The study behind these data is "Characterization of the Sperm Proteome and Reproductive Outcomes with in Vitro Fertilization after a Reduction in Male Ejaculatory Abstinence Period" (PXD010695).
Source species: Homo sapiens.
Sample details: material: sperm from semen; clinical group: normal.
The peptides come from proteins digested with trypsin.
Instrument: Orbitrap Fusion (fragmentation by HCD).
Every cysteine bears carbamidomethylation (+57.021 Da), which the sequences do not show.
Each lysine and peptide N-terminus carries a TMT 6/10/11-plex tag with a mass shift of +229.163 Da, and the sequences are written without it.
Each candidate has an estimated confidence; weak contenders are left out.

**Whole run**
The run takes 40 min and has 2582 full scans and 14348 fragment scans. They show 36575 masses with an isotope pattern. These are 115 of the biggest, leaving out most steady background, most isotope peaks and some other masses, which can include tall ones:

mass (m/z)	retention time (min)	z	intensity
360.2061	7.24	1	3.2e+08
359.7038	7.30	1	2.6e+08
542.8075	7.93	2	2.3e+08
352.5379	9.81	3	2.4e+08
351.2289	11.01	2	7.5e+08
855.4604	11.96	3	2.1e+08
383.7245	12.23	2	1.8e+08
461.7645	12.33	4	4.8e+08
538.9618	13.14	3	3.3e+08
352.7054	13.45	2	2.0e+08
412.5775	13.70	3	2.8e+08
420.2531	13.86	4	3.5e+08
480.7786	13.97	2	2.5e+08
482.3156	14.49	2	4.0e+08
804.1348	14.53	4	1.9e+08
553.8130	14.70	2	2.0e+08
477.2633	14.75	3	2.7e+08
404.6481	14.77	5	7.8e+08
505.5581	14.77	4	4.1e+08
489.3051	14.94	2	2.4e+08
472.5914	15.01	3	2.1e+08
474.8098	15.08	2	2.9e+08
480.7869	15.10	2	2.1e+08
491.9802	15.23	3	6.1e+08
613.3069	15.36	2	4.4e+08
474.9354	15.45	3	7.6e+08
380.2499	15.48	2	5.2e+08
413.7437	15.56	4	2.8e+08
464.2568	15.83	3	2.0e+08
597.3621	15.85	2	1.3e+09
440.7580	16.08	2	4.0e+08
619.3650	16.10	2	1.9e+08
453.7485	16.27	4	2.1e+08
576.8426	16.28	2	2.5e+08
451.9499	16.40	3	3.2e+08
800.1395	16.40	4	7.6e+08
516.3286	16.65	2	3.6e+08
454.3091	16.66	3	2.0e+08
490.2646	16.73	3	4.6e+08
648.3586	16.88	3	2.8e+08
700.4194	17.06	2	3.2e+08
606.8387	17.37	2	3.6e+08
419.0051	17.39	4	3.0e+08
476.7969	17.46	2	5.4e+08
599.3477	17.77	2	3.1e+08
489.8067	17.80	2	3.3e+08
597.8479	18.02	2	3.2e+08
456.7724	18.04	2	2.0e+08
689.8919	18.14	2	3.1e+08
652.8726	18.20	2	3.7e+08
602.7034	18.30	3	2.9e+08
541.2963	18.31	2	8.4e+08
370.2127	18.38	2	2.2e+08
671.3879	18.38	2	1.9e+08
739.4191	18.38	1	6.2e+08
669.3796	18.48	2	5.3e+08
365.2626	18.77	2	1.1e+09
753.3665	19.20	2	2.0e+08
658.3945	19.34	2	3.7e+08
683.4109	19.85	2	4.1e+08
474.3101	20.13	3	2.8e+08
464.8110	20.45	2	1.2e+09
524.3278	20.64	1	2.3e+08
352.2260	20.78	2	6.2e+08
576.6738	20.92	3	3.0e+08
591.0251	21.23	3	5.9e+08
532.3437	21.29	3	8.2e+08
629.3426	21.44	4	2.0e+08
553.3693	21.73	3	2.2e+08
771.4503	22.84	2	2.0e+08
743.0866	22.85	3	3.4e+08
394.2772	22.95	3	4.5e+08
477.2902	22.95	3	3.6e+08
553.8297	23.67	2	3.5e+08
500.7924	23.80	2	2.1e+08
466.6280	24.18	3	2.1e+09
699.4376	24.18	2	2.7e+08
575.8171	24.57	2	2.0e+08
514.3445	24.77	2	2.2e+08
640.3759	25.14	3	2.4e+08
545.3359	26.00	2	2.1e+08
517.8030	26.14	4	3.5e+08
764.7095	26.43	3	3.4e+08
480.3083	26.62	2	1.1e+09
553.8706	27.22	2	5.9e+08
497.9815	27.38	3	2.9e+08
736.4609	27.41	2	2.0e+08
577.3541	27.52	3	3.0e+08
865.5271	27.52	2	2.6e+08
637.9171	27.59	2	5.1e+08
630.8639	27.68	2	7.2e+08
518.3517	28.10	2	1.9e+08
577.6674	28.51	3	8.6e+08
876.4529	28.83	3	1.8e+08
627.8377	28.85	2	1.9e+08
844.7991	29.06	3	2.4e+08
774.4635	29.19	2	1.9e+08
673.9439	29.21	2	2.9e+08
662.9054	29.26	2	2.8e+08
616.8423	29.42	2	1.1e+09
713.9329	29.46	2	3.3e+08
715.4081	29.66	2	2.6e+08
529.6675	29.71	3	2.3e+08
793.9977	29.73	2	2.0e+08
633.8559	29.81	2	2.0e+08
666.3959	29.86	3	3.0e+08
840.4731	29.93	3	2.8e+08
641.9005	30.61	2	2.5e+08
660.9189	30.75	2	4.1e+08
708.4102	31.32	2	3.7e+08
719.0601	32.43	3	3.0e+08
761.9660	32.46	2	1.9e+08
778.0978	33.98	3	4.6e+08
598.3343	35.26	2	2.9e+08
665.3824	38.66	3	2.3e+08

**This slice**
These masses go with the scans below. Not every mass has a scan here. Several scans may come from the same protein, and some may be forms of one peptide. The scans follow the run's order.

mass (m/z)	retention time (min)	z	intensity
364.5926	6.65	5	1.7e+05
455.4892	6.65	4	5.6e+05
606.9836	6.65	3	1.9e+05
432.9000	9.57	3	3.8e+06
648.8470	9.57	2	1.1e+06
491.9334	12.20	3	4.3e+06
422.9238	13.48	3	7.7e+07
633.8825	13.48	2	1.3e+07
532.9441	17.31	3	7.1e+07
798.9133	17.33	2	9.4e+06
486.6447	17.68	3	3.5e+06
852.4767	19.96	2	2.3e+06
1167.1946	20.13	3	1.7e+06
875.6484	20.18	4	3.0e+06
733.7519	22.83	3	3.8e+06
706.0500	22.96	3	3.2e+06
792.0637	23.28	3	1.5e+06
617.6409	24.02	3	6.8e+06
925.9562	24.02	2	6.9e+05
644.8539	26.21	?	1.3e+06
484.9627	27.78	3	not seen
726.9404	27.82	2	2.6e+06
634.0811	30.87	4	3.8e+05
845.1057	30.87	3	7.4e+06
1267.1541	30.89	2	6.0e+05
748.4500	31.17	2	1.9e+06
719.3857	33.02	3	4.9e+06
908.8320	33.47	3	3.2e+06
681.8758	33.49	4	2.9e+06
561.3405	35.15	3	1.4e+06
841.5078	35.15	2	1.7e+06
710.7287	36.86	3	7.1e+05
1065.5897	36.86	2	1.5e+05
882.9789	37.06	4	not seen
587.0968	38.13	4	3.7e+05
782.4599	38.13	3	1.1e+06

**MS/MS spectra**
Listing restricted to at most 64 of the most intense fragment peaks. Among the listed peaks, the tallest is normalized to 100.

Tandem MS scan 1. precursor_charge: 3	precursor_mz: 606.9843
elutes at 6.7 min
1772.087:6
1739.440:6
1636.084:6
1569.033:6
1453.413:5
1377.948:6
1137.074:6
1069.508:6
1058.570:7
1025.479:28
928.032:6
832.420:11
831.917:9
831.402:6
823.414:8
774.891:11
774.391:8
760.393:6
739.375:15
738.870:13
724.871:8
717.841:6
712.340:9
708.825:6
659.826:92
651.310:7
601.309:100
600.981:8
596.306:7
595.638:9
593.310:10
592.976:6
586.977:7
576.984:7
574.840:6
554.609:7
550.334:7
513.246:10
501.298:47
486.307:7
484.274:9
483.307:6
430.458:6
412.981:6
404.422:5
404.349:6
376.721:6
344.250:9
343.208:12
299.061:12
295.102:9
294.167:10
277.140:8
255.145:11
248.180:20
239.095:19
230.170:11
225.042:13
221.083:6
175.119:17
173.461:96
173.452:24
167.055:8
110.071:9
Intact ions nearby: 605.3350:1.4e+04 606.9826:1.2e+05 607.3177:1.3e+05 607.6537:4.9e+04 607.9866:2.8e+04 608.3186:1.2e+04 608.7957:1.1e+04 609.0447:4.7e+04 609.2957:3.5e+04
Likeliest peptide: RDHRPPCAQEAPR
Assignment confidence: 0.90
Other candidates: none
Ion assignments: 110.071 Imm-H, 175.119 y1+, 230.170 tag ion, 255.145 y2-NH3+, 294.167 int. HR, 343.208 y3+, 484.274 b2-NH3+, 501.298 b2+, 513.246 y9++, 600.981 precursor-H2O+++, 601.309 precursor-NH3+++, 651.310 y11-NH3++, 659.826 y11++, 708.825 y12-NH3++, 738.870 b10++, 739.375 b10++ isotope, 774.391 b11++, 774.891 b11++ isotope, 1025.479 y9+

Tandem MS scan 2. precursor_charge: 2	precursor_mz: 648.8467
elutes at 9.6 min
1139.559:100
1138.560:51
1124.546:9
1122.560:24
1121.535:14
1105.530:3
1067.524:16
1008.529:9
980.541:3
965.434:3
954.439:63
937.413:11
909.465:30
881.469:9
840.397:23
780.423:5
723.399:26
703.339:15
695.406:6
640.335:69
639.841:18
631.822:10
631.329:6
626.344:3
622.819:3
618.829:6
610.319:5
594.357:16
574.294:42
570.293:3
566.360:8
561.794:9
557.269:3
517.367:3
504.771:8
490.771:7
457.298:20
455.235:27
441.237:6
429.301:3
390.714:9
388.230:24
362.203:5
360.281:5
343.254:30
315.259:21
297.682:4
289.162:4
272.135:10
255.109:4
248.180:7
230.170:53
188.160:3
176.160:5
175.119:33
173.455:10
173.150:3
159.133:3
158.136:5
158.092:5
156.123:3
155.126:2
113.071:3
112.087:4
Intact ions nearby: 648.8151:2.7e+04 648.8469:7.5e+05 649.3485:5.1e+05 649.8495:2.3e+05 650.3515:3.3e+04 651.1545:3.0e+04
Likeliest peptide: INHEGEVNR
Assignment confidence: 0.99
Other candidates: none
Ion assignments: 112.087 Imm-R-NH3, 158.092 y1-NH3+, 175.119 y1+, 230.170 tag ion, 272.135 y2-NH3+, 289.162 y2+, 315.259 a1+, 343.254 b1+, 362.203 b4++, 388.230 y3+, 390.714 b5++, 429.301 a2+, 455.235 b6++, 457.298 b2+, 504.771 b7++, 557.269 y5-NH3+, 561.794 b8++, 566.360 a3+, 574.294 y5+, 594.357 b3+, 639.841 precursor-H2O++, 640.335 precursor-NH3++, 695.406 a4+, 703.339 y6+, 723.399 b4+, 780.423 b5+, 840.397 y7+, 881.469 a6+, 909.465 b6+, 937.413 y8-NH3+, 954.439 y8+, 980.541 a7+, 1008.529 b7+

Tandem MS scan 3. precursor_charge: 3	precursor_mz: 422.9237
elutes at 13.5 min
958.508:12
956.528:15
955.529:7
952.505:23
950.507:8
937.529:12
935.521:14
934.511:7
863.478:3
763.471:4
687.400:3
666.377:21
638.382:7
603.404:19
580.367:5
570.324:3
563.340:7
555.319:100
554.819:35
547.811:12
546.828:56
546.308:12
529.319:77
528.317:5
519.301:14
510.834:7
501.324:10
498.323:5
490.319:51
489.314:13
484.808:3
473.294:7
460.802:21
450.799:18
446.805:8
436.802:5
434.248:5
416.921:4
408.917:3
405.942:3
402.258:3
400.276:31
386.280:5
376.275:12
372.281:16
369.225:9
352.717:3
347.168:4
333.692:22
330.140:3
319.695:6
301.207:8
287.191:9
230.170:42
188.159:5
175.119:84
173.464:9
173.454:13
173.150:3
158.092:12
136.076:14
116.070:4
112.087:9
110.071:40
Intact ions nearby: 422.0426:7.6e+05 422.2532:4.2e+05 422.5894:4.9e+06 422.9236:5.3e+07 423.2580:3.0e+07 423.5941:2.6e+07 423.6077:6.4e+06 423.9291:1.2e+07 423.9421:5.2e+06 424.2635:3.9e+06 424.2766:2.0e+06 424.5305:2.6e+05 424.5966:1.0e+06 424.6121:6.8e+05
Likeliest peptide: GIYKGDR
Assignment confidence: 0.99
Other candidates: none
Ion assignments: 112.087 Imm-R-NH3, 136.076 Imm-Y, 158.092 y1-NH3+, 175.119 y1+, 230.170 tag ion, 287.191 b1+, 330.140 y3-NH3+, 347.168 y3+, 352.717 y4++, 372.281 a2+, 400.276 b2+, 416.921 precursor-H2O+++, 434.248 y5++, 460.802 b4++, 489.314 b5++, 546.828 b6++, 563.340 b3+, 687.400 y4-NH3+

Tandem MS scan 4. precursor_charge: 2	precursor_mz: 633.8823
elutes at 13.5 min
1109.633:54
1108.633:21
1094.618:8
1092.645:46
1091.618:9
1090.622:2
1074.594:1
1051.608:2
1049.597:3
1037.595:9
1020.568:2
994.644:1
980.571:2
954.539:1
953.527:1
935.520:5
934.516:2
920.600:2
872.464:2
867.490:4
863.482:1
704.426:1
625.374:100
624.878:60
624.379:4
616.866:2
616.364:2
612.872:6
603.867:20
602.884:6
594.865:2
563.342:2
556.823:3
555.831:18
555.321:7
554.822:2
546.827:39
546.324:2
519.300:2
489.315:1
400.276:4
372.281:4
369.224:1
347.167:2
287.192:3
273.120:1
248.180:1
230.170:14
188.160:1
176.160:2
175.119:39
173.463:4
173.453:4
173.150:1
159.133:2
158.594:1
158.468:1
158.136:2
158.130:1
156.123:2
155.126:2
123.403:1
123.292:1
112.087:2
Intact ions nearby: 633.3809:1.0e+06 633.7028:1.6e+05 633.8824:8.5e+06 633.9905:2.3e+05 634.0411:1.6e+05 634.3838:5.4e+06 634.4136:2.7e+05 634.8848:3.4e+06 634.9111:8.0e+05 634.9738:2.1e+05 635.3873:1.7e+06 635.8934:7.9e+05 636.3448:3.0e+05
The same neutral mass as scan 3, at another charge and at about the same time. Shared peaks include scan 3's b1+, b2+, b3+, b5++, b6++, y1+ and y3+.
Likeliest peptide: GIYKGDR
Assignment confidence: 0.98
Other candidates: none
Ion assignments: 112.087 Imm-R-NH3, 175.119 y1+, 230.170 tag ion, 273.120 y2-NH3+, 287.192 b1+, 347.167 y3+, 372.281 a2+, 400.276 b2+, 489.315 b5++, 546.827 b6++, 563.342 b3+, 624.878 precursor-H2O++, 625.374 precursor-NH3++, 704.426 y4+, 867.490 y5+, 920.600 b4+, 980.571 y6+, 1092.645 b6+

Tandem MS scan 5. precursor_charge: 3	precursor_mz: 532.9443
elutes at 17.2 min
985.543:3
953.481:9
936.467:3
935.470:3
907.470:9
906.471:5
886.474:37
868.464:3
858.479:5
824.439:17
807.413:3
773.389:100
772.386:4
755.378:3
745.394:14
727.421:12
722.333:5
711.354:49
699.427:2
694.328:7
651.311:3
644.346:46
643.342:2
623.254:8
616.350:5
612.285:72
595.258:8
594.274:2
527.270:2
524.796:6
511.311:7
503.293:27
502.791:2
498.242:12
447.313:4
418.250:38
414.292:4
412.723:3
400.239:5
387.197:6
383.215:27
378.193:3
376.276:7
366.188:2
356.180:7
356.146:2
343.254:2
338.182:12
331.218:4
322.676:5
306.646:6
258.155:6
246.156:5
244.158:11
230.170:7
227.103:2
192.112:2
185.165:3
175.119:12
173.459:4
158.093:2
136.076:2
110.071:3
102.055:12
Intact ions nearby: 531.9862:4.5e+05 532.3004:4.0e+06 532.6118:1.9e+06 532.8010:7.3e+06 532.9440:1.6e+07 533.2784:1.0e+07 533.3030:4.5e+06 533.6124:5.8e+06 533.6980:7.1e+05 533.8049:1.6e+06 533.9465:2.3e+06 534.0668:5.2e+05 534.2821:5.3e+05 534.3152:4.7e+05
Likeliest peptide: TSPEELVNDHAR
Assignment confidence: 0.99
Other candidates: none
Ion assignments: 102.055 Imm-E, 110.071 Imm-H, 158.093 y1-NH3+, 175.119 y1+, 192.112 y3++, 227.103 int. PE, 230.170 tag ion, 246.156 y2+, 306.646 y5++, 331.218 b1+, 356.146 int. PEE, 356.180 y6++, 366.188 y3-NH3+, 383.215 y3+, 400.239 b2-H2O+, 412.723 y7++, 418.250 b2+, 498.242 y4+, 527.270 precursor-NH3+++, 594.274 y5-H2O+, 595.258 y5-NH3+, 612.285 y5+, 616.350 a4+, 644.346 b4+, 694.328 y6-NH3+, 711.354 y6+, 745.394 a5+, 755.378 b5-H2O+, 773.389 b5+, 807.413 y7-NH3+, 824.439 y7+, 858.479 a6+, 868.464 b6-H2O+, 886.474 b6+, 935.470 y8-H2O+, 936.467 y8-H2O+ isotope, 953.481 y8+, 985.543 b7+

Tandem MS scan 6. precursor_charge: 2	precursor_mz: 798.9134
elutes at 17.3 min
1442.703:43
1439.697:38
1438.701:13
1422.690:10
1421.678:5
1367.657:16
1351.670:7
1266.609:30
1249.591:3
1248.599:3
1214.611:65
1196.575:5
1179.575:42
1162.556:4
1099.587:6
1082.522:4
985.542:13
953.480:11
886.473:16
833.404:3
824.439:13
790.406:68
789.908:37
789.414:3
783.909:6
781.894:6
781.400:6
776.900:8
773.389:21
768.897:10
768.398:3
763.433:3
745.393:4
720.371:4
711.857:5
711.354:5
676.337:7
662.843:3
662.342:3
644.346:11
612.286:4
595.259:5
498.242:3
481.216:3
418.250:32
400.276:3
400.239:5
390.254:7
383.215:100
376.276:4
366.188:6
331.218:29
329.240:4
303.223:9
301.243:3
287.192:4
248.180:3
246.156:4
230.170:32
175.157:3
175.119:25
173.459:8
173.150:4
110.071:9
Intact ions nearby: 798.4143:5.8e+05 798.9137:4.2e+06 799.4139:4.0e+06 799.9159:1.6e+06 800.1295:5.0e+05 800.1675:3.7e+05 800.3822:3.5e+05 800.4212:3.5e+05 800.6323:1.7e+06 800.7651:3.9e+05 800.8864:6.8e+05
Same neutral mass as scan 5, at another charge and at about the same time. Recurring here: that scan's y1+, y2+, y3+, y4+, y5+, y6+, y7+ and y8+.
Likeliest peptide: TSPEELVNDHAR
Assignment confidence: 0.99
Other candidates: none
Ion assignments: 110.071 Imm-H, 175.119 y1+, 230.170 tag ion, 246.156 y2+, 303.223 a1+, 331.218 b1+, 366.188 y3-NH3+, 383.215 y3+, 390.254 a2+, 400.239 b2-H2O+, 418.250 b2+, 481.216 y4-NH3+, 498.242 y4+, 595.259 y5-NH3+, 612.286 y5+, 644.346 b4+, 676.337 b10++, 711.354 y6+, 711.857 b11++, 745.393 a5+, 773.389 b5+, 789.908 precursor-H2O++, 790.406 precursor-NH3++, 824.439 y7+, 886.473 b6+, 953.480 y8+, 985.542 b7+, 1082.522 y9+, 1099.587 b8+, 1162.556 y10-NH3+, 1179.575 y10+, 1214.611 b9+, 1248.599 y11-H2O+, 1249.591 y11-NH3+, 1266.609 y11+, 1351.670 b10+

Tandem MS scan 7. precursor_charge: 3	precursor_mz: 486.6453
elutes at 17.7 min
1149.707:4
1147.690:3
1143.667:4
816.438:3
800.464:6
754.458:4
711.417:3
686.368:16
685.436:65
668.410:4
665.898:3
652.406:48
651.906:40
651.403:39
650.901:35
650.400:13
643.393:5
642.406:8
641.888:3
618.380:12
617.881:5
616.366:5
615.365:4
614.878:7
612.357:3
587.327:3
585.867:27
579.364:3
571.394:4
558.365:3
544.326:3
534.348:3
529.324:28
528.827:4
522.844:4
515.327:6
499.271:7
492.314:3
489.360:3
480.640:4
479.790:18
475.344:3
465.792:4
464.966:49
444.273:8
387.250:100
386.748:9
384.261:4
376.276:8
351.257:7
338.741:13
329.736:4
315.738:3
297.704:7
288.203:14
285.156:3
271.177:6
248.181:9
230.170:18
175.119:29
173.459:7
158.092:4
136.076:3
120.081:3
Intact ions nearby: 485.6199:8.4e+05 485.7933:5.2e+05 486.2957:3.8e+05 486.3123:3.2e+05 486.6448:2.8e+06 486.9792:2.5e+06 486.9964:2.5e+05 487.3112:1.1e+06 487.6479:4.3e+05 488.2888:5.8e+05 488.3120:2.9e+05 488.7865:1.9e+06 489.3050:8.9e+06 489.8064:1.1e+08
Likeliest peptide: AKN(+0.98)NAVLLR
Assignment confidence: 0.99
Other candidates: none
Ion assignments: 158.092 y1-NH3+, 175.119 y1+, 230.170 tag ion, 271.177 y2-NH3+, 285.156 int. NAV, 288.203 y2+, 329.736 b2++, 384.261 y3-NH3+, 387.250 b3++, 444.273 b4++, 479.790 b5++, 480.640 precursor-H2O+++, 529.324 b6++, 571.394 y5+, 579.364 y8++, 585.867 b7++, 642.406 b8++, 668.410 y6-NH3+, 685.436 y6+, 800.464 y7+

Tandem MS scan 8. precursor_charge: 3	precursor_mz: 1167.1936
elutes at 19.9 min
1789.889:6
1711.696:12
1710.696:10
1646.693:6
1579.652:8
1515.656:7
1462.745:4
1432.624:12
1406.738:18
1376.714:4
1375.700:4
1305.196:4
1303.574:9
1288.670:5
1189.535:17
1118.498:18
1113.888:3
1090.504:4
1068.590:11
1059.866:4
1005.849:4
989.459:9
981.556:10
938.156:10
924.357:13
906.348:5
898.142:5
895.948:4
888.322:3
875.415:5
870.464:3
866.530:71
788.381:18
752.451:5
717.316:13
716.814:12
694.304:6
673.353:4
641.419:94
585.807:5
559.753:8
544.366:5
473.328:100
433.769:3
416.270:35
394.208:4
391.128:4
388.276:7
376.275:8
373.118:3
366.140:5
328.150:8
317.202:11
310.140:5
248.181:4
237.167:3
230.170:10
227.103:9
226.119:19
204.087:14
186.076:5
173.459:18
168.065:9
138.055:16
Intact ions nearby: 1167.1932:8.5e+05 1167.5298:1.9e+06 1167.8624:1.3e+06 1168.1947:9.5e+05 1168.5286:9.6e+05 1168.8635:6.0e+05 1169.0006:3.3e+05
Likeliest peptide: SVPCDSNEANEM(+15.99)MPETSSGYSDPQPAPK
Assignment confidence: 0.90
Other candidates: SVPCDSNEANEMM(+15.99)PETSSGYSDPQPAPK (confidence 0.10)
The fragments leave the site open.
Ion assignments for the leading candidate: 226.119 int. PQ, 227.103 int. PE, 230.170 tag ion, 237.167 y2++, 310.140 int. PET-H2O, 317.202 b1+, 328.150 int. PET, 373.118 int. PCD, 376.275 y1+, 388.276 a2+, 391.128 int. NEM(+15.99), 394.208 int. PQPA, 416.270 b2+, 433.769 y6++, 473.328 y2+, 544.366 y3+, 641.419 y4+, 673.353 b4+, 752.451 y5-NH3+, 788.381 b5+, 866.530 y6+, 875.415 b6+, 981.556 y7+, 989.459 b7+, 1068.590 y8+, 1090.504 a8+, 1118.498 b8+, 1189.535 b9+, 1288.670 y10+, 1303.574 b10+, 1375.700 y11+, 1376.714 y11+ isotope, 1432.624 b11+, 1462.745 y12+, 1515.656 b12-CH4SO+, 1579.652 b12+, 1646.693 b13-CH4SO+, 1710.696 b13+, 1711.696 b13+ isotope, 1789.889 y15+

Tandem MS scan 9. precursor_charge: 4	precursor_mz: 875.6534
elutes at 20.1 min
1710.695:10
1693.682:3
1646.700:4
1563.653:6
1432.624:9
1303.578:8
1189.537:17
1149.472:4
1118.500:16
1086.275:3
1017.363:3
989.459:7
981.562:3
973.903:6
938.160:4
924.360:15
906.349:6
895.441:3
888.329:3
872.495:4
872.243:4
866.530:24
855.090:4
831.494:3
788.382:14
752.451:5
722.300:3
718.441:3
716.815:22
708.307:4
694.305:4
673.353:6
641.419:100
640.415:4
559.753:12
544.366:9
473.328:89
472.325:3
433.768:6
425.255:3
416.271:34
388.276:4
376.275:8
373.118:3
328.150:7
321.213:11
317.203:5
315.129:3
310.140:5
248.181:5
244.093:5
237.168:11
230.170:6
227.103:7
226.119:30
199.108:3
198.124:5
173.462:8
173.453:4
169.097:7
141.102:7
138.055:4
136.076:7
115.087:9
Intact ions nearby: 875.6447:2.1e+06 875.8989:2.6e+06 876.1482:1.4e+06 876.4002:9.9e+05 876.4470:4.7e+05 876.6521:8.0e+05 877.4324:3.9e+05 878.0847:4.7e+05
Same neutral mass as scan 8, at another charge and at about the same time. A modification may sit on another residue here, which would move the fragments between the two sites. The peaks in common include that scan's y1+, y2+, y2++, y3+, y4+, y6+, y6++ and y7+.
Likeliest peptide: SVPCDSNEANEMM(+15.99)PETSSGYSDPQPAPK
Assignment confidence: 0.80
Other candidates: SVPCDSNEANEM(+15.99)MPETSSGYSDPQPAPK (confidence 0.10)
The fragments leave the site open.
Ion assignments for the leading candidate: 136.076 Imm-Y, 141.102 int. PA-CO, 169.097 int. PA, 198.124 int. PQ-CO, 199.108 int. PE-CO, 226.119 int. PQ, 227.103 int. PE, 230.170 tag ion, 237.168 y2++, 244.093 int. NE, 310.140 int. PET-H2O, 315.129 int. NEA, 317.203 b1+, 321.213 y4++, 328.150 int. PET, 373.118 int. PCD, 376.275 y1+, 388.276 a2+, 416.271 b2+, 425.255 y6-NH3++, 433.768 y6++, 473.328 y2+, 544.366 y3+, 641.419 y4+, 673.353 b4+, 752.451 y5-NH3+, 788.382 b5+, 866.530 y6+, 895.441 y15++, 981.562 y7+, 989.459 b7+, 1118.500 b8+, 1189.537 b9+, 1303.578 b10+, 1432.624 b11+, 1563.653 b12+, 1646.700 b13-CH4SO+, 1693.682 b13-NH3+, 1710.695 b13+

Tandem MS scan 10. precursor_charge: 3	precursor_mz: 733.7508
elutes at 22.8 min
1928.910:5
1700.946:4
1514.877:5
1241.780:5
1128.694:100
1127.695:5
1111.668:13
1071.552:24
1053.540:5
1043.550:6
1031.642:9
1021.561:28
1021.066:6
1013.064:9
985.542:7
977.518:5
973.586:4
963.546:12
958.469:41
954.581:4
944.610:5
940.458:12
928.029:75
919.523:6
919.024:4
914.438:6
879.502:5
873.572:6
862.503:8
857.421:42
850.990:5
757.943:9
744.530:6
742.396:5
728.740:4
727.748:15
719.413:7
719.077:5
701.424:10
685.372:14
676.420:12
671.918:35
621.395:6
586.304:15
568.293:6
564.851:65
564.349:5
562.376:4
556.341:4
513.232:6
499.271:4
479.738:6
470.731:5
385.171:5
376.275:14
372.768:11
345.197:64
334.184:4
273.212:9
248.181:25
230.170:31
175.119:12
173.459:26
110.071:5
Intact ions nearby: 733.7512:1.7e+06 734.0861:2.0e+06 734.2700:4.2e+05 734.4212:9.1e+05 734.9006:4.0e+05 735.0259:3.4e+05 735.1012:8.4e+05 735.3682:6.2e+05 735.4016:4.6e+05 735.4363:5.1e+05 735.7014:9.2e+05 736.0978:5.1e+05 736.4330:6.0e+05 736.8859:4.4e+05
Likeliest peptide: DPGSVGDTIPSAELVKR
Assignment confidence: 0.99
Other candidates: none
Ion assignments: 175.119 y1+, 230.170 tag ion, 345.197 b1+, 372.768 y4++, 385.171 int. PSAE, 499.271 b3+, 513.232 int. PGSVGD, 556.341 y8-NH3++, 564.851 y8++, 568.293 b4-H2O+, 586.304 b4+, 621.395 y9++, 671.918 y10++, 685.372 b5+, 727.748 precursor-H2O+++, 742.396 b6+, 744.530 y4+, 757.943 y12++, 850.990 y14++, 857.421 b7+, 873.572 y5+, 879.502 y15++, 919.024 y16-H2O++, 919.523 y16-NH3++, 928.029 y16++, 940.458 b8-H2O+, 944.610 y6+, 958.469 b8+, 1013.064 b16++, 1031.642 y7+, 1053.540 b9-H2O+, 1071.552 b9+, 1111.668 y8-NH3+, 1128.694 y8+, 1241.780 y9+, 1514.877 y12+

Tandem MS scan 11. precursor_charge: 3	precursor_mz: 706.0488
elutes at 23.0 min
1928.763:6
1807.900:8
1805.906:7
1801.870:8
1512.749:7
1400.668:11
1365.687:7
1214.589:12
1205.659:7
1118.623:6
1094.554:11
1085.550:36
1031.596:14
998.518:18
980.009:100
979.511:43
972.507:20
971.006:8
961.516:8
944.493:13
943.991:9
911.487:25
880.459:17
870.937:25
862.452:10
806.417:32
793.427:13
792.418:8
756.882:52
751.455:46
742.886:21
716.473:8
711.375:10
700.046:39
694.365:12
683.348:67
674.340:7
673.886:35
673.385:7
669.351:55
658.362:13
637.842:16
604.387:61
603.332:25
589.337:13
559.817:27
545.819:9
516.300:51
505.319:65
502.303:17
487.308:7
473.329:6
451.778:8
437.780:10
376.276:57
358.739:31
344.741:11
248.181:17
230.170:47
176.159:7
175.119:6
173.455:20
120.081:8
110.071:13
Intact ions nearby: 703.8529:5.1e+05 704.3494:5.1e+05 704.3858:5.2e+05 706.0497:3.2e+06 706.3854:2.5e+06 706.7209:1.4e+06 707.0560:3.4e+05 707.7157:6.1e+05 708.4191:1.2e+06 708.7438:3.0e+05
Likeliest peptide: KEWESSCFVEK
Assignment confidence: 0.99
Other candidates: none
Ion assignments: 120.081 Imm-F, 230.170 tag ion, 358.739 b2++, 376.276 y1+, 451.778 b3++, 487.308 y2-H2O+, 505.319 y2+, 516.300 b4++, 559.817 b5++, 603.332 b6++, 604.387 y3+, 674.340 b7-H2O++, 683.348 b7++, 700.046 precursor-H2O+++, 716.473 b2+, 751.455 y4+, 756.882 b8++, 806.417 b9++, 870.937 b10++, 911.487 y5+, 998.518 y6+, 1031.596 b4+, 1085.550 y7+, 1118.623 b5+, 1205.659 b6+, 1214.589 y8+, 1365.687 b7+, 1400.668 y9+, 1512.749 b8+

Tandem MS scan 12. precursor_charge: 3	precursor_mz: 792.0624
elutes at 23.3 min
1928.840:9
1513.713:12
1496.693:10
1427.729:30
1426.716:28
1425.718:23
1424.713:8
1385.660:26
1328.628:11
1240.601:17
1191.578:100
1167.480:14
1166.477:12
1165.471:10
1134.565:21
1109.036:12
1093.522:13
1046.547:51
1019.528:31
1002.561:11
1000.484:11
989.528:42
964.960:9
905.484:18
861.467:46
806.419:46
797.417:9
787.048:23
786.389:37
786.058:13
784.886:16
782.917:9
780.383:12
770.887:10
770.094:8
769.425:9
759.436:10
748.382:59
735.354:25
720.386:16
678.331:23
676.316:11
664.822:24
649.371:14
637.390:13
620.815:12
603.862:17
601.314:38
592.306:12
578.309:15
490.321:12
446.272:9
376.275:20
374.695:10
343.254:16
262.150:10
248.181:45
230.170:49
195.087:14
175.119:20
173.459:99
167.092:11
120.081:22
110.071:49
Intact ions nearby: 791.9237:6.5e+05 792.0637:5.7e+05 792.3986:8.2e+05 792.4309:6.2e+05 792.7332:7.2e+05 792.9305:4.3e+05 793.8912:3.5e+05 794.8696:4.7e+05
Likeliest peptide: EQNFLQGHGN(+0.98)NVSCLAISR
Assignment confidence: 0.99
Other candidates: none
Ion assignments: 110.071 Imm-H, 120.081 Imm-F, 167.092 int. GH-CO, 175.119 y1+, 195.087 int. GH, 230.170 tag ion, 262.150 y2+, 446.272 y4+, 592.306 b8++, 601.314 b3+, 620.815 b9++, 664.822 y12++, 678.331 b10++, 720.386 a4+, 735.354 b11++, 748.382 b4+, 784.886 b12++, 786.058 precursor-H2O+++, 786.389 precursor-NH3+++, 806.419 y7+, 861.467 b5+, 905.484 y8+, 964.960 b15++, 989.528 b6+, 1000.484 b16++, 1019.528 y9+, 1046.547 b7+, 1134.565 y10+, 1191.578 y11+, 1328.628 y12+, 1385.660 y13+, 1496.693 y14-NH3+, 1513.713 y14+

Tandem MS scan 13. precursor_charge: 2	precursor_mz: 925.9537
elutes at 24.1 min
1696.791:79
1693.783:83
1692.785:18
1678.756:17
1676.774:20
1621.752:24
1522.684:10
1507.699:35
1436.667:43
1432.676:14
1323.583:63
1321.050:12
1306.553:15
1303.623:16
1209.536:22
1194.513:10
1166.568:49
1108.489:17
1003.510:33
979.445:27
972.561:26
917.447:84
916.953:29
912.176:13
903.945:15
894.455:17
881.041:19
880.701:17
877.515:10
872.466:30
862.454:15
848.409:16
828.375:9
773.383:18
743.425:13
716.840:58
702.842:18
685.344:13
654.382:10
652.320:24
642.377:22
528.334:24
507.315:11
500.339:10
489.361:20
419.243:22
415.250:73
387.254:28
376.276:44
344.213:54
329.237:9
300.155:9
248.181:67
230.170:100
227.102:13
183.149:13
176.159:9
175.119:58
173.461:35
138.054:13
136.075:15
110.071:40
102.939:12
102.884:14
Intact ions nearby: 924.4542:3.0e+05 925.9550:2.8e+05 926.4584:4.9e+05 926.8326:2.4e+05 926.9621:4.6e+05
Likeliest peptide: NAINTEMYHEIMR
Assignment confidence: 0.90
Other candidates: none
Ion assignments: 110.071 Imm-H, 136.075 Imm-Y, 175.119 y1+, 230.170 tag ion, 344.213 b1+, 387.254 a2+, 415.250 b2+, 419.243 y3+, 500.339 a3+, 528.334 b3+, 642.377 b4+, 652.320 b9++, 685.344 y5+, 716.840 b10++, 743.425 b5+, 773.383 b11++, 848.409 y6+, 872.466 b6+, 916.953 precursor-H2O++, 917.447 precursor-NH3++, 979.445 y7+, 1003.510 b7+, 1108.489 y8+, 1166.568 b8+, 1209.536 y9+, 1303.623 b9+, 1306.553 y10-NH3+, 1323.583 y10+, 1432.676 b10+, 1436.667 y11+, 1507.699 y12+

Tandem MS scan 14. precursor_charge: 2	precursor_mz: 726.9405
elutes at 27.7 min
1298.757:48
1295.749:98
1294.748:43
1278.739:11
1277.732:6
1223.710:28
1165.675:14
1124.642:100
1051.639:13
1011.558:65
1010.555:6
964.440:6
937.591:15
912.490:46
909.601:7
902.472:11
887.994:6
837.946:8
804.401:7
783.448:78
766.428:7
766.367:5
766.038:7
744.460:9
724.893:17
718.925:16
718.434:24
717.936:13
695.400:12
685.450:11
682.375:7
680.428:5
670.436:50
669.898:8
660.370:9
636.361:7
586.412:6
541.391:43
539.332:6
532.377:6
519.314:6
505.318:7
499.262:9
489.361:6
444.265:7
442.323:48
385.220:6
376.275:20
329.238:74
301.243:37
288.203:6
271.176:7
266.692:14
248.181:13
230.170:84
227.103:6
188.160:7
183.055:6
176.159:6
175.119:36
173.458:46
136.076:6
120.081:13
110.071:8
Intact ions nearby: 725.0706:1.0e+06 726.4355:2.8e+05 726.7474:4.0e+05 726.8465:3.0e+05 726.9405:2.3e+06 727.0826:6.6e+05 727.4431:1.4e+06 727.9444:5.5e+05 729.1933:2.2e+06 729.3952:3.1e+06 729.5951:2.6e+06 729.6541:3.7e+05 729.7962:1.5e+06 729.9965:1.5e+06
Likeliest peptide: VLVEGPLNNLR
Assignment confidence: 0.99
Other candidates: none
Ion assignments: 175.119 y1+, 230.170 tag ion, 271.176 y2-NH3+, 288.203 y2+, 301.243 a1+, 329.238 b1+, 385.220 y3-NH3+, 442.323 b2+, 499.262 y4-NH3+, 541.391 b3+, 670.436 b4+, 717.936 precursor-H2O++, 718.434 precursor-NH3++, 766.428 y7-NH3+, 783.448 y7+, 909.601 a7+, 912.490 y8+, 937.591 b7+, 1011.558 y9+, 1051.639 b8+, 1124.642 y10+, 1165.675 b9+

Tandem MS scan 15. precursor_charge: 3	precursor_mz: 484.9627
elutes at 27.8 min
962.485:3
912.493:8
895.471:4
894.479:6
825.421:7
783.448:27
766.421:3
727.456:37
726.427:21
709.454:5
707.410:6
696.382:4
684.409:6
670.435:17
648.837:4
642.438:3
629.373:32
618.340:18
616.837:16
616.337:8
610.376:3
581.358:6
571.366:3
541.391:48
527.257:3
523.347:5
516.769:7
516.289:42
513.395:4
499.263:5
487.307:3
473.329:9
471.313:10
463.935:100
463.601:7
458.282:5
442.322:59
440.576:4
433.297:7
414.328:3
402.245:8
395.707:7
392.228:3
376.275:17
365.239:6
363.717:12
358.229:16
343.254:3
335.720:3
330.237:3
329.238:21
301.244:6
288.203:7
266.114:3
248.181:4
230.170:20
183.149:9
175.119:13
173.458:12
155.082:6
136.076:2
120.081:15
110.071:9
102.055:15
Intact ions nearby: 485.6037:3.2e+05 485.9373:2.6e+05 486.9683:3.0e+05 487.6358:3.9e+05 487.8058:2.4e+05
Same neutral mass as scan 14, at another charge and at about the same time. The peaks in common include scan 14's b1+, b2+, b3+, b4+, y1+, y2+, y7+ and y8+.
Likeliest peptide: VLVEGPLNNLR
Assignment confidence: 0.99
Other candidates: none
Ion assignments: 102.055 Imm-E, 155.082 int. GP, 175.119 y1+, 230.170 tag ion, 288.203 y2+, 301.244 a1+, 329.238 b1+, 363.717 y6++, 392.228 y7++, 402.245 y3+, 414.328 a2+, 442.322 b2+, 499.263 y4-NH3+, 513.395 a3+, 516.289 y4+, 541.391 b3+, 629.373 y5+, 642.438 a4+, 670.435 b4+, 726.427 y6+, 727.456 b5+, 766.421 y7-NH3+, 783.448 y7+, 894.479 y8-H2O+, 895.471 y8-NH3+, 912.493 y8+

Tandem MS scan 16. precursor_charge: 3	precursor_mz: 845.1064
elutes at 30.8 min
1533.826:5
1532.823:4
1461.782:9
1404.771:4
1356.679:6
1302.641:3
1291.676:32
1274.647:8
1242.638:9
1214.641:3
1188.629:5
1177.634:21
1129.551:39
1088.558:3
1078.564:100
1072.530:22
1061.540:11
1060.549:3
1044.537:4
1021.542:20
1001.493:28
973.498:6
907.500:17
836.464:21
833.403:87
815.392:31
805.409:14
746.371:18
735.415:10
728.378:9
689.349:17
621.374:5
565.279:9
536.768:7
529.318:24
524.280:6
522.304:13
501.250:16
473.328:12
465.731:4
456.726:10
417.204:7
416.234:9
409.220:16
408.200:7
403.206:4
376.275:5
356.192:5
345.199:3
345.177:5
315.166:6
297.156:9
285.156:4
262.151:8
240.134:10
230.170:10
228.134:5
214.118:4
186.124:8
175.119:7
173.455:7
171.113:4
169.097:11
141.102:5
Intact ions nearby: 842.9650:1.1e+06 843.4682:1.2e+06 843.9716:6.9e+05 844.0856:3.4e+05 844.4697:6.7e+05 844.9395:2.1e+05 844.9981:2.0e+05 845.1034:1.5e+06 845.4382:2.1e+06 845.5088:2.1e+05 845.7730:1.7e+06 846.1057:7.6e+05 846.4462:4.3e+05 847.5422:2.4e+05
Likeliest peptide: DAICGSPAAGLNVGNATNVIFSR
Assignment confidence: 0.99
Other candidates: none
Ion assignments: 141.102 int. PA-CO, 169.097 int. PA, 171.113 int. GL, 175.119 y1+, 186.124 int. NV-CO, 214.118 int. NV, 228.134 int. LN, 230.170 tag ion, 240.134 int. PAA, 262.151 y2+, 285.156 int. GLN, 297.156 int. PAAG, 315.166 int. TNV, 345.199 b1+, 356.192 int. AGLN, 409.220 y3+, 416.234 b2+, 522.304 y4+, 524.280 int. PAAGLN, 529.318 b3+, 621.374 y5+, 689.349 b4+, 735.415 y6+, 746.371 b5+, 805.409 a6+, 815.392 b6-H2O+, 833.403 b6+, 836.464 y7+, 907.500 y8+, 973.498 a8+, 1001.493 b8+, 1021.542 y9+, 1044.537 a9+, 1060.549 y10-H2O+, 1061.540 y10-NH3+, 1072.530 b9+, 1078.564 y10+, 1129.551 b10+, 1177.634 y11+, 1214.641 a11+, 1242.638 b11+, 1274.647 y12-NH3+, 1291.676 y12+, 1356.679 b12+, 1404.771 y13+, 1461.782 y14+, 1532.823 y15+, 1533.826 y15+ isotope

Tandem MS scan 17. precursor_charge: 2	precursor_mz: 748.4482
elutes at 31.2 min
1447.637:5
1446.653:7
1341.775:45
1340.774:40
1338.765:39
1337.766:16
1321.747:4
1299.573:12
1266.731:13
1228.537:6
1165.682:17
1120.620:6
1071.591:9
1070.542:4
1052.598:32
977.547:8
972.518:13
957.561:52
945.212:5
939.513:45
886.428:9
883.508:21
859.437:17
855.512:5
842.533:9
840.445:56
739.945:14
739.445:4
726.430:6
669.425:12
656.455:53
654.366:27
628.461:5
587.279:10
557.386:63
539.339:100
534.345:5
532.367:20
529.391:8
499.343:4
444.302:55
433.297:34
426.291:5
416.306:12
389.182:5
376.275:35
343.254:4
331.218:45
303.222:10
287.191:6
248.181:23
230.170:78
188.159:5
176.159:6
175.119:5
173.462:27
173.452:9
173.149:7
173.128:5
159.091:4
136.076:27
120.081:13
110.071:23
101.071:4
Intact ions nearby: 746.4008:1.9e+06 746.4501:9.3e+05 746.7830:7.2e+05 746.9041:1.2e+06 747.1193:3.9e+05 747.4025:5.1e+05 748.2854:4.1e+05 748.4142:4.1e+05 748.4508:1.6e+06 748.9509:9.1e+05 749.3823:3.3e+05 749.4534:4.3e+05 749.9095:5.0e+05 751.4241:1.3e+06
Likeliest peptide: TIIVWDYK
Assignment confidence: 0.99
Other candidates: none
Ion assignments: 136.076 Imm-Y, 159.091 Imm-W, 230.170 tag ion, 303.222 a1+, 331.218 b1+, 376.275 y1+, 416.306 a2+, 426.291 b2-H2O+, 444.302 b2+, 529.391 a3+, 539.339 y2+, 557.386 b3+, 628.461 a4+, 654.366 y3+, 656.455 b4+, 739.445 precursor-H2O++, 840.445 y4+, 842.533 b5+, 939.513 y5+, 957.561 b6+, 1052.598 y6+, 1120.620 b7+, 1165.682 y7+

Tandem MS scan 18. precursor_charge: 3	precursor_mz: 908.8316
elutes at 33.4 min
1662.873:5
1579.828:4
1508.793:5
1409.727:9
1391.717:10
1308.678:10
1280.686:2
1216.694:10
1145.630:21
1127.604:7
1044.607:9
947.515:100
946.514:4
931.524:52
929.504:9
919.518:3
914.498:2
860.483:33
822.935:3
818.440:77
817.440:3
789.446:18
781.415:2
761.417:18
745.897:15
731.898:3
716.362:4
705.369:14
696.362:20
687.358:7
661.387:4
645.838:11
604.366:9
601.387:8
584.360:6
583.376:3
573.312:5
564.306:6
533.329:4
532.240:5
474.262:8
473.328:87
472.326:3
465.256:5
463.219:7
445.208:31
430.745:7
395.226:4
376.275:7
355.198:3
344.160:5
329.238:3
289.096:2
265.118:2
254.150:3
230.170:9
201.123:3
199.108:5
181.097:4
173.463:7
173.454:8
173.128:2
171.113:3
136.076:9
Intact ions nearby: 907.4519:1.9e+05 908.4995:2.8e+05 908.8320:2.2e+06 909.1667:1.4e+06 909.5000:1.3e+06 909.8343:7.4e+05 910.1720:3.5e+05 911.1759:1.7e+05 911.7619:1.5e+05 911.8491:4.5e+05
Likeliest peptide: VGFAGQASPTYTVATILGCQPK
Assignment confidence: 0.99
Other candidates: none
Ion assignments: 136.076 Imm-Y, 171.113 int. VA, 173.128 int. TV-CO, 181.097 int. PT-H2O, 199.108 int. PT, 201.123 int. TV, 230.170 tag ion, 265.118 int. TY, 289.096 int. CQ, 329.238 b1+, 376.275 y1+, 463.219 int. PTYT, 473.328 y2+, 533.329 b3+, 583.376 y3-H2O+, 584.360 y3-NH3+, 601.387 y3+, 604.366 b4+, 661.387 b5+, 761.417 y4+, 789.446 b6+, 818.440 y5+, 860.483 b7+, 914.498 y6-NH3+, 919.518 a8+, 929.504 b8-H2O+, 931.524 y6+, 947.515 b8+, 1044.607 y7+, 1127.604 b10-H2O+, 1216.694 y9+, 1280.686 a11+, 1308.678 b11+, 1391.717 b12-H2O+, 1409.727 b12+, 1508.793 b13+, 1579.828 b14+, 1662.873 b15-H2O+

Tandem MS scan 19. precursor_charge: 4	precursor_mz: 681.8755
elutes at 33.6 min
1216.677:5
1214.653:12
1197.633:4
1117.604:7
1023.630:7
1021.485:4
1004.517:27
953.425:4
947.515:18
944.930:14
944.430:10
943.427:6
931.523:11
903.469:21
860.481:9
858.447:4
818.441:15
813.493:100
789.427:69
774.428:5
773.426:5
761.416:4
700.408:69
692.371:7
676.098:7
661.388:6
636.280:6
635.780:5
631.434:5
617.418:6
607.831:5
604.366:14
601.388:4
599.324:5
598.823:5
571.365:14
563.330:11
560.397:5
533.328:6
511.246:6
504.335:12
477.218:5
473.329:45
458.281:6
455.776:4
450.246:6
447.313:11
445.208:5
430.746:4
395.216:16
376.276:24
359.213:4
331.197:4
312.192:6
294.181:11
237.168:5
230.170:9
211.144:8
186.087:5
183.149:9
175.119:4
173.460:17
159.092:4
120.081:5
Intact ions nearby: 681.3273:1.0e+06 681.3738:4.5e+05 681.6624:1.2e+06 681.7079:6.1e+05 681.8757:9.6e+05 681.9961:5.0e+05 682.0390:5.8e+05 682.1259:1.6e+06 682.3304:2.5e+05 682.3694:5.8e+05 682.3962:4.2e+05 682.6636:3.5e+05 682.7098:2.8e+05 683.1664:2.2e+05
Same neutral mass as scan 18, in a different charge state and at about the same time. The peaks in common include that scan's b7+, b8+, y1+, y2+, y3+, y4+, y5+ and y6+.
Likeliest peptide: VGFAGQASPTYTVATILGCQPK
Assignment confidence: 0.99
Other candidates: none
Ion assignments: 120.081 Imm-F, 230.170 tag ion, 237.168 y2++, 376.276 y1+, 473.329 y2+, 533.328 b3+, 601.388 y3+, 604.366 b4+, 661.388 b5+, 761.416 y4+, 818.441 y5+, 860.481 b7+, 931.523 y6+, 947.515 b8+

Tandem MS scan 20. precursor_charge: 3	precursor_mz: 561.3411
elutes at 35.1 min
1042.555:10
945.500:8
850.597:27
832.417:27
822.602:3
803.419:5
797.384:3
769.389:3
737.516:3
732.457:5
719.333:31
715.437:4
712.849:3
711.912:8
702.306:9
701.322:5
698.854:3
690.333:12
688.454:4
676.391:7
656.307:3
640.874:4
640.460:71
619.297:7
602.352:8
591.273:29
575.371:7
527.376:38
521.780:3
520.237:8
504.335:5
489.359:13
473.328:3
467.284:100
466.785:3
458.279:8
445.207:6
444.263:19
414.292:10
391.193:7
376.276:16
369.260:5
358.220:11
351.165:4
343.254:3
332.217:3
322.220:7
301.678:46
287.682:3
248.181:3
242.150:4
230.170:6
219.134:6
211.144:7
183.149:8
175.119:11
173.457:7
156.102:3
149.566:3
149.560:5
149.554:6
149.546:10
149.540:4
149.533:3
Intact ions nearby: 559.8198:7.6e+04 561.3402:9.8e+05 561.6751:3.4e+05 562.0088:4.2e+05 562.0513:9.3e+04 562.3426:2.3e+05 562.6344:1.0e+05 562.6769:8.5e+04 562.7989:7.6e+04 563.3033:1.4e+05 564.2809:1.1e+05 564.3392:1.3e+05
Likeliest peptide: IALLPLLQAETDR
Assignment confidence: 0.99
Other candidates: none
Ion assignments: 175.119 y1+, 183.149 int. LP-CO, 211.144 int. LP, 230.170 tag ion, 242.150 int. LQ, 343.254 b1+, 351.165 y6-H2O++, 391.193 y3+, 414.292 b2+, 520.237 y4+, 521.780 y9++, 527.376 b3+, 591.273 y5+, 640.460 b4+, 701.322 y6-H2O+, 702.306 y6-NH3+, 719.333 y6+, 737.516 b5+, 822.602 a6+, 832.417 y7+, 850.597 b6+, 945.500 y8+, 1042.555 y9+

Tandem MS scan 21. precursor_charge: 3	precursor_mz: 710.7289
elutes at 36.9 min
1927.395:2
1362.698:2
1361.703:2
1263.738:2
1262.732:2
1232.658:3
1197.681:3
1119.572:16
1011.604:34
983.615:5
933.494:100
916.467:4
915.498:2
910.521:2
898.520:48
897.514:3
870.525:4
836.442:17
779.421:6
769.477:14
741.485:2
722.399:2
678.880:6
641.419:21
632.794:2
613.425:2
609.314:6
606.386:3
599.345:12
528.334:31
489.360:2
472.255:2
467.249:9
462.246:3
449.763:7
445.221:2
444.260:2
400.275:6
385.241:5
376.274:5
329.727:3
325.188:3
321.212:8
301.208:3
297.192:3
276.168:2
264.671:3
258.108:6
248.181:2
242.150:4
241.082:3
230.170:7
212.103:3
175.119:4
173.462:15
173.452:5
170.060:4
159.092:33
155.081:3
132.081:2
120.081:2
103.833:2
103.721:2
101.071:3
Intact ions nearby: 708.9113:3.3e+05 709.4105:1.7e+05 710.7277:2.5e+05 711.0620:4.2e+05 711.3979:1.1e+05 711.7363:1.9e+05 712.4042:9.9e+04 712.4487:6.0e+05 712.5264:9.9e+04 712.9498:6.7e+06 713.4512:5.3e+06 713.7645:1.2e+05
Likeliest peptide: AVQLQELWPGGLFWTR
Assignment confidence: 0.99
Other candidates: none
Ion assignments: 101.071 Imm-Q, 120.081 Imm-F, 155.081 int. PG, 159.092 Imm-W, 175.119 y1+, 212.103 int. PGG, 230.170 tag ion, 242.150 int. QL, 258.108 int. QE, 276.168 y2+, 301.208 b1+, 325.188 int. PGGL, 400.275 b2+, 445.221 y3-NH3+, 462.246 y3+, 467.249 y8++, 472.255 int. PGGLF, 528.334 b3+, 609.314 y4+, 613.425 a4+, 641.419 b4+, 722.399 y5+, 741.485 a5+, 769.477 b5+, 779.421 y6+, 836.442 y7+, 870.525 a6+, 898.520 b6+, 916.467 y8-NH3+, 933.494 y8+, 983.615 a7+, 1011.604 b7+, 1119.572 y9+, 1197.681 b8+, 1232.658 y10+, 1361.703 y11+, 1362.698 y11+ isotope

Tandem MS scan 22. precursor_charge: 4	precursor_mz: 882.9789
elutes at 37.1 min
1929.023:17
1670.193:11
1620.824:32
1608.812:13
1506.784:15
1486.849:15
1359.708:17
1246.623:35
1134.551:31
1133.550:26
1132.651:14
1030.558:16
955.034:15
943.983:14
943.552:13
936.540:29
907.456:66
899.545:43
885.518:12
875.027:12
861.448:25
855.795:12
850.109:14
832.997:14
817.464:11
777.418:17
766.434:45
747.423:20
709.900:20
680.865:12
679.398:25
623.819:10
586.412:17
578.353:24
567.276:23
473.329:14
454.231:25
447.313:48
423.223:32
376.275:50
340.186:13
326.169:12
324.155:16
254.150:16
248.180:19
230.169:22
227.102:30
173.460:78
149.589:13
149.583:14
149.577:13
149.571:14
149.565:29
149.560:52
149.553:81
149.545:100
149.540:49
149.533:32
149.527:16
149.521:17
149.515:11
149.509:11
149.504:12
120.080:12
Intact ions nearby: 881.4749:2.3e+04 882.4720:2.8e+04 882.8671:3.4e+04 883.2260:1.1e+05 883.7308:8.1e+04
Likeliest peptide: ELFQCPELLFNPPEVPGLSPVGLSTMAK
Assignment confidence: 0.99
Other candidates: none
Ion assignments: 120.080 Imm-F, 230.169 tag ion, 254.150 int. VPG, 324.155 int. PPE, 326.169 int. PEV, 340.186 int. PEL, 376.275 y1+, 423.223 int. PPEV, 447.313 y2+, 578.353 y3+, 679.398 y4+, 747.423 b4+, 766.434 y5+, 907.456 b5+, 936.540 y7+, 955.034 y17++, 1132.651 y9+, 1133.550 b7+, 1134.551 b7+ isotope, 1246.623 b8+, 1359.708 b9+, 1486.849 y13+, 1506.784 b10+, 1620.824 b11+

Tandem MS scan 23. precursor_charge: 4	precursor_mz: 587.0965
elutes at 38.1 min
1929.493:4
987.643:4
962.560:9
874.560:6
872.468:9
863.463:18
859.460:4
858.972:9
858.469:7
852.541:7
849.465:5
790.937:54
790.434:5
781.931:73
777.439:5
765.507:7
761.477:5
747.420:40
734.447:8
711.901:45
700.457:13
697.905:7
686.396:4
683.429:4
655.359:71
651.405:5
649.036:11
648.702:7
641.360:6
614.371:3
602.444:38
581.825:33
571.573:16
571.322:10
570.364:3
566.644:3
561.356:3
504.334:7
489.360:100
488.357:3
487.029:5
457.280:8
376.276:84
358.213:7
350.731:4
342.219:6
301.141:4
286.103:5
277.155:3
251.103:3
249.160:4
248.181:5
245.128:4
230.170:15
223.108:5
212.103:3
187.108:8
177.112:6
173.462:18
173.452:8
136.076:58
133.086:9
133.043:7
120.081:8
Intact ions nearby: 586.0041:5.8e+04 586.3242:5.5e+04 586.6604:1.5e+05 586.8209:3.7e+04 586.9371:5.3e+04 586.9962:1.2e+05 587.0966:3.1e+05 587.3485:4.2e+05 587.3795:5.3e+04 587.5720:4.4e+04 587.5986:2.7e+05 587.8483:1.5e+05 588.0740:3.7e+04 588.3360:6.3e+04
Likeliest peptide: ERPPNPIEFLASYLLK
Assignment confidence: 0.99
Other candidates: none
Ion assignments: 120.081 Imm-F, 136.076 Imm-Y, 212.103 int. PN, 223.108 int. SY-CO, 230.170 tag ion, 249.160 int. YL-CO, 251.103 int. SY, 277.155 int. YL, 376.276 y1+, 489.360 y2+, 581.825 b8++, 602.444 y3+, 655.359 b9++, 711.901 b10++, 747.420 b11++, 765.507 y4+, 781.931 b12-H2O++, 790.937 b12++, 852.541 y5+, 863.463 b13-H2O++, 872.468 b13++

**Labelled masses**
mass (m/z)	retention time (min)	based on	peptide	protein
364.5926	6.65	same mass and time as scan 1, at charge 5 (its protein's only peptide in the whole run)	RDHRPPCAQEAPR	SQSTM1 (rests on one peptide)
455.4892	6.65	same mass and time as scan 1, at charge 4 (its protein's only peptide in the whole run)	RDHRPPCAQEAPR	SQSTM1 (rests on one peptide)
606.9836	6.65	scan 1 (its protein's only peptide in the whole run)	RDHRPPCAQEAPR	SQSTM1 (rests on one peptide)
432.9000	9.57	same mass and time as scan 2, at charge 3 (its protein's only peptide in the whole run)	INHEGEVNR	RBBP7 (or a close relative) (rests on one peptide)
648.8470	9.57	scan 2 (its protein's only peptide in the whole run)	INHEGEVNR	RBBP7 (or a close relative) (rests on one peptide)
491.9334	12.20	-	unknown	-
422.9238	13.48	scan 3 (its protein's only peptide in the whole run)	GIYKGDR	TMED2 (rests on one peptide)
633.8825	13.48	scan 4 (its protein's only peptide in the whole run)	GIYKGDR	TMED2 (rests on one peptide)
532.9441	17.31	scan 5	TSPEELVNDHAR	SPANXC (or a close relative)
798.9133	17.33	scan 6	TSPEELVNDHAR	SPANXC (or a close relative)
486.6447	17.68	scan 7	AKN(+0.98)NAVLLR	ECI2
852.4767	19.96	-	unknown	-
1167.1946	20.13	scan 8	SVPCDSNEANEM(+15.99)MPETSSGYSDPQPAPK (site uncertain)	SPANXC (or a close relative)
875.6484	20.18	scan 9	SVPCDSNEANEMM(+15.99)PETSSGYSDPQPAPK (site uncertain)	SPANXC (or a close relative)
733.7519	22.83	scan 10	DPGSVGDTIPSAELVKR	PSME4
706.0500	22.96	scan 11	KEWESSCFVEK	PSME4
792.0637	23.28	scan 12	EQNFLQGHGN(+0.98)NVSCLAISR	CFAP52
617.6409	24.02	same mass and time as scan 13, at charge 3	NAINTEMYHEIMR	ECI2
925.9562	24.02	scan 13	NAINTEMYHEIMR	ECI2
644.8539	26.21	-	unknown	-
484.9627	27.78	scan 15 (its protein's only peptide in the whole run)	VLVEGPLNNLR	UPF1 (rests on one peptide)
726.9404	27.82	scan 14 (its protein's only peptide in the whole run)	VLVEGPLNNLR	UPF1 (rests on one peptide)
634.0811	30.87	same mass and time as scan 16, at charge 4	DAICGSPAAGLNVGNATNVIFSR	CFAP52
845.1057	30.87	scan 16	DAICGSPAAGLNVGNATNVIFSR	CFAP52
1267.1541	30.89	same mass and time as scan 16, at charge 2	DAICGSPAAGLNVGNATNVIFSR	CFAP52
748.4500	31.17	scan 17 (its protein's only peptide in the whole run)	TIIVWDYK	WDR64 (rests on one peptide)
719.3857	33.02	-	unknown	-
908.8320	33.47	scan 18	VGFAGQASPTYTVATILGCQPK	ACTL9
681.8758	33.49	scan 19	VGFAGQASPTYTVATILGCQPK	ACTL9
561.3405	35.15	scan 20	IALLPLLQAETDR	NDUFA13
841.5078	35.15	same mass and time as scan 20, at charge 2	IALLPLLQAETDR	NDUFA13
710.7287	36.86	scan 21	AVQLQELWPGGLFWTR	PSME4
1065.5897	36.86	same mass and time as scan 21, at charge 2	AVQLQELWPGGLFWTR	PSME4
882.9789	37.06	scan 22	ELFQCPELLFNPPEVPGLSPVGLSTMAK	ACTL9
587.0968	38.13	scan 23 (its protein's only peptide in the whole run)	ERPPNPIEFLASYLLK	DPY30 (rests on one peptide)
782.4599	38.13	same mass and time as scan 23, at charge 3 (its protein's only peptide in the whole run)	ERPPNPIEFLASYLLK	DPY30 (rests on one peptide)

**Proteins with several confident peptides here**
- Scans 5, 6, 8 and 9: 2 peptides of Sperm protein associated with the nucleus on the X chromosome C (SPANXC, Q9NY87). These scans cover residues 13-40 and 62-73 of its 97 residues. Each could also come from a close relative.
- Scans 7 and 13: 2 peptides of Enoyl-CoA delta isomerase 2 (ECI2, O75521). These scans cover residues 162-174 and 217-225 of its 394 residues.
- Scans 10, 11 and 21: 3 peptides of Proteasome activator complex subunit 4 (PSME4, Q14997). These scans cover residues 62-77, 1261-1271 and 1743-1759 of its 1843 residues.
- Scans 12 and 16: 2 peptides of Cilia- and flagella-associated protein 52 (CFAP52, Q8N1V2). These scans cover residues 56-74 and 146-168 of its 620 residues.
- Scans 18, 19 and 22: 2 peptides of Actin-like protein 9 (ACTL9, Q8TC94). These scans cover residues 63-84 and 293-320 of its 416 residues.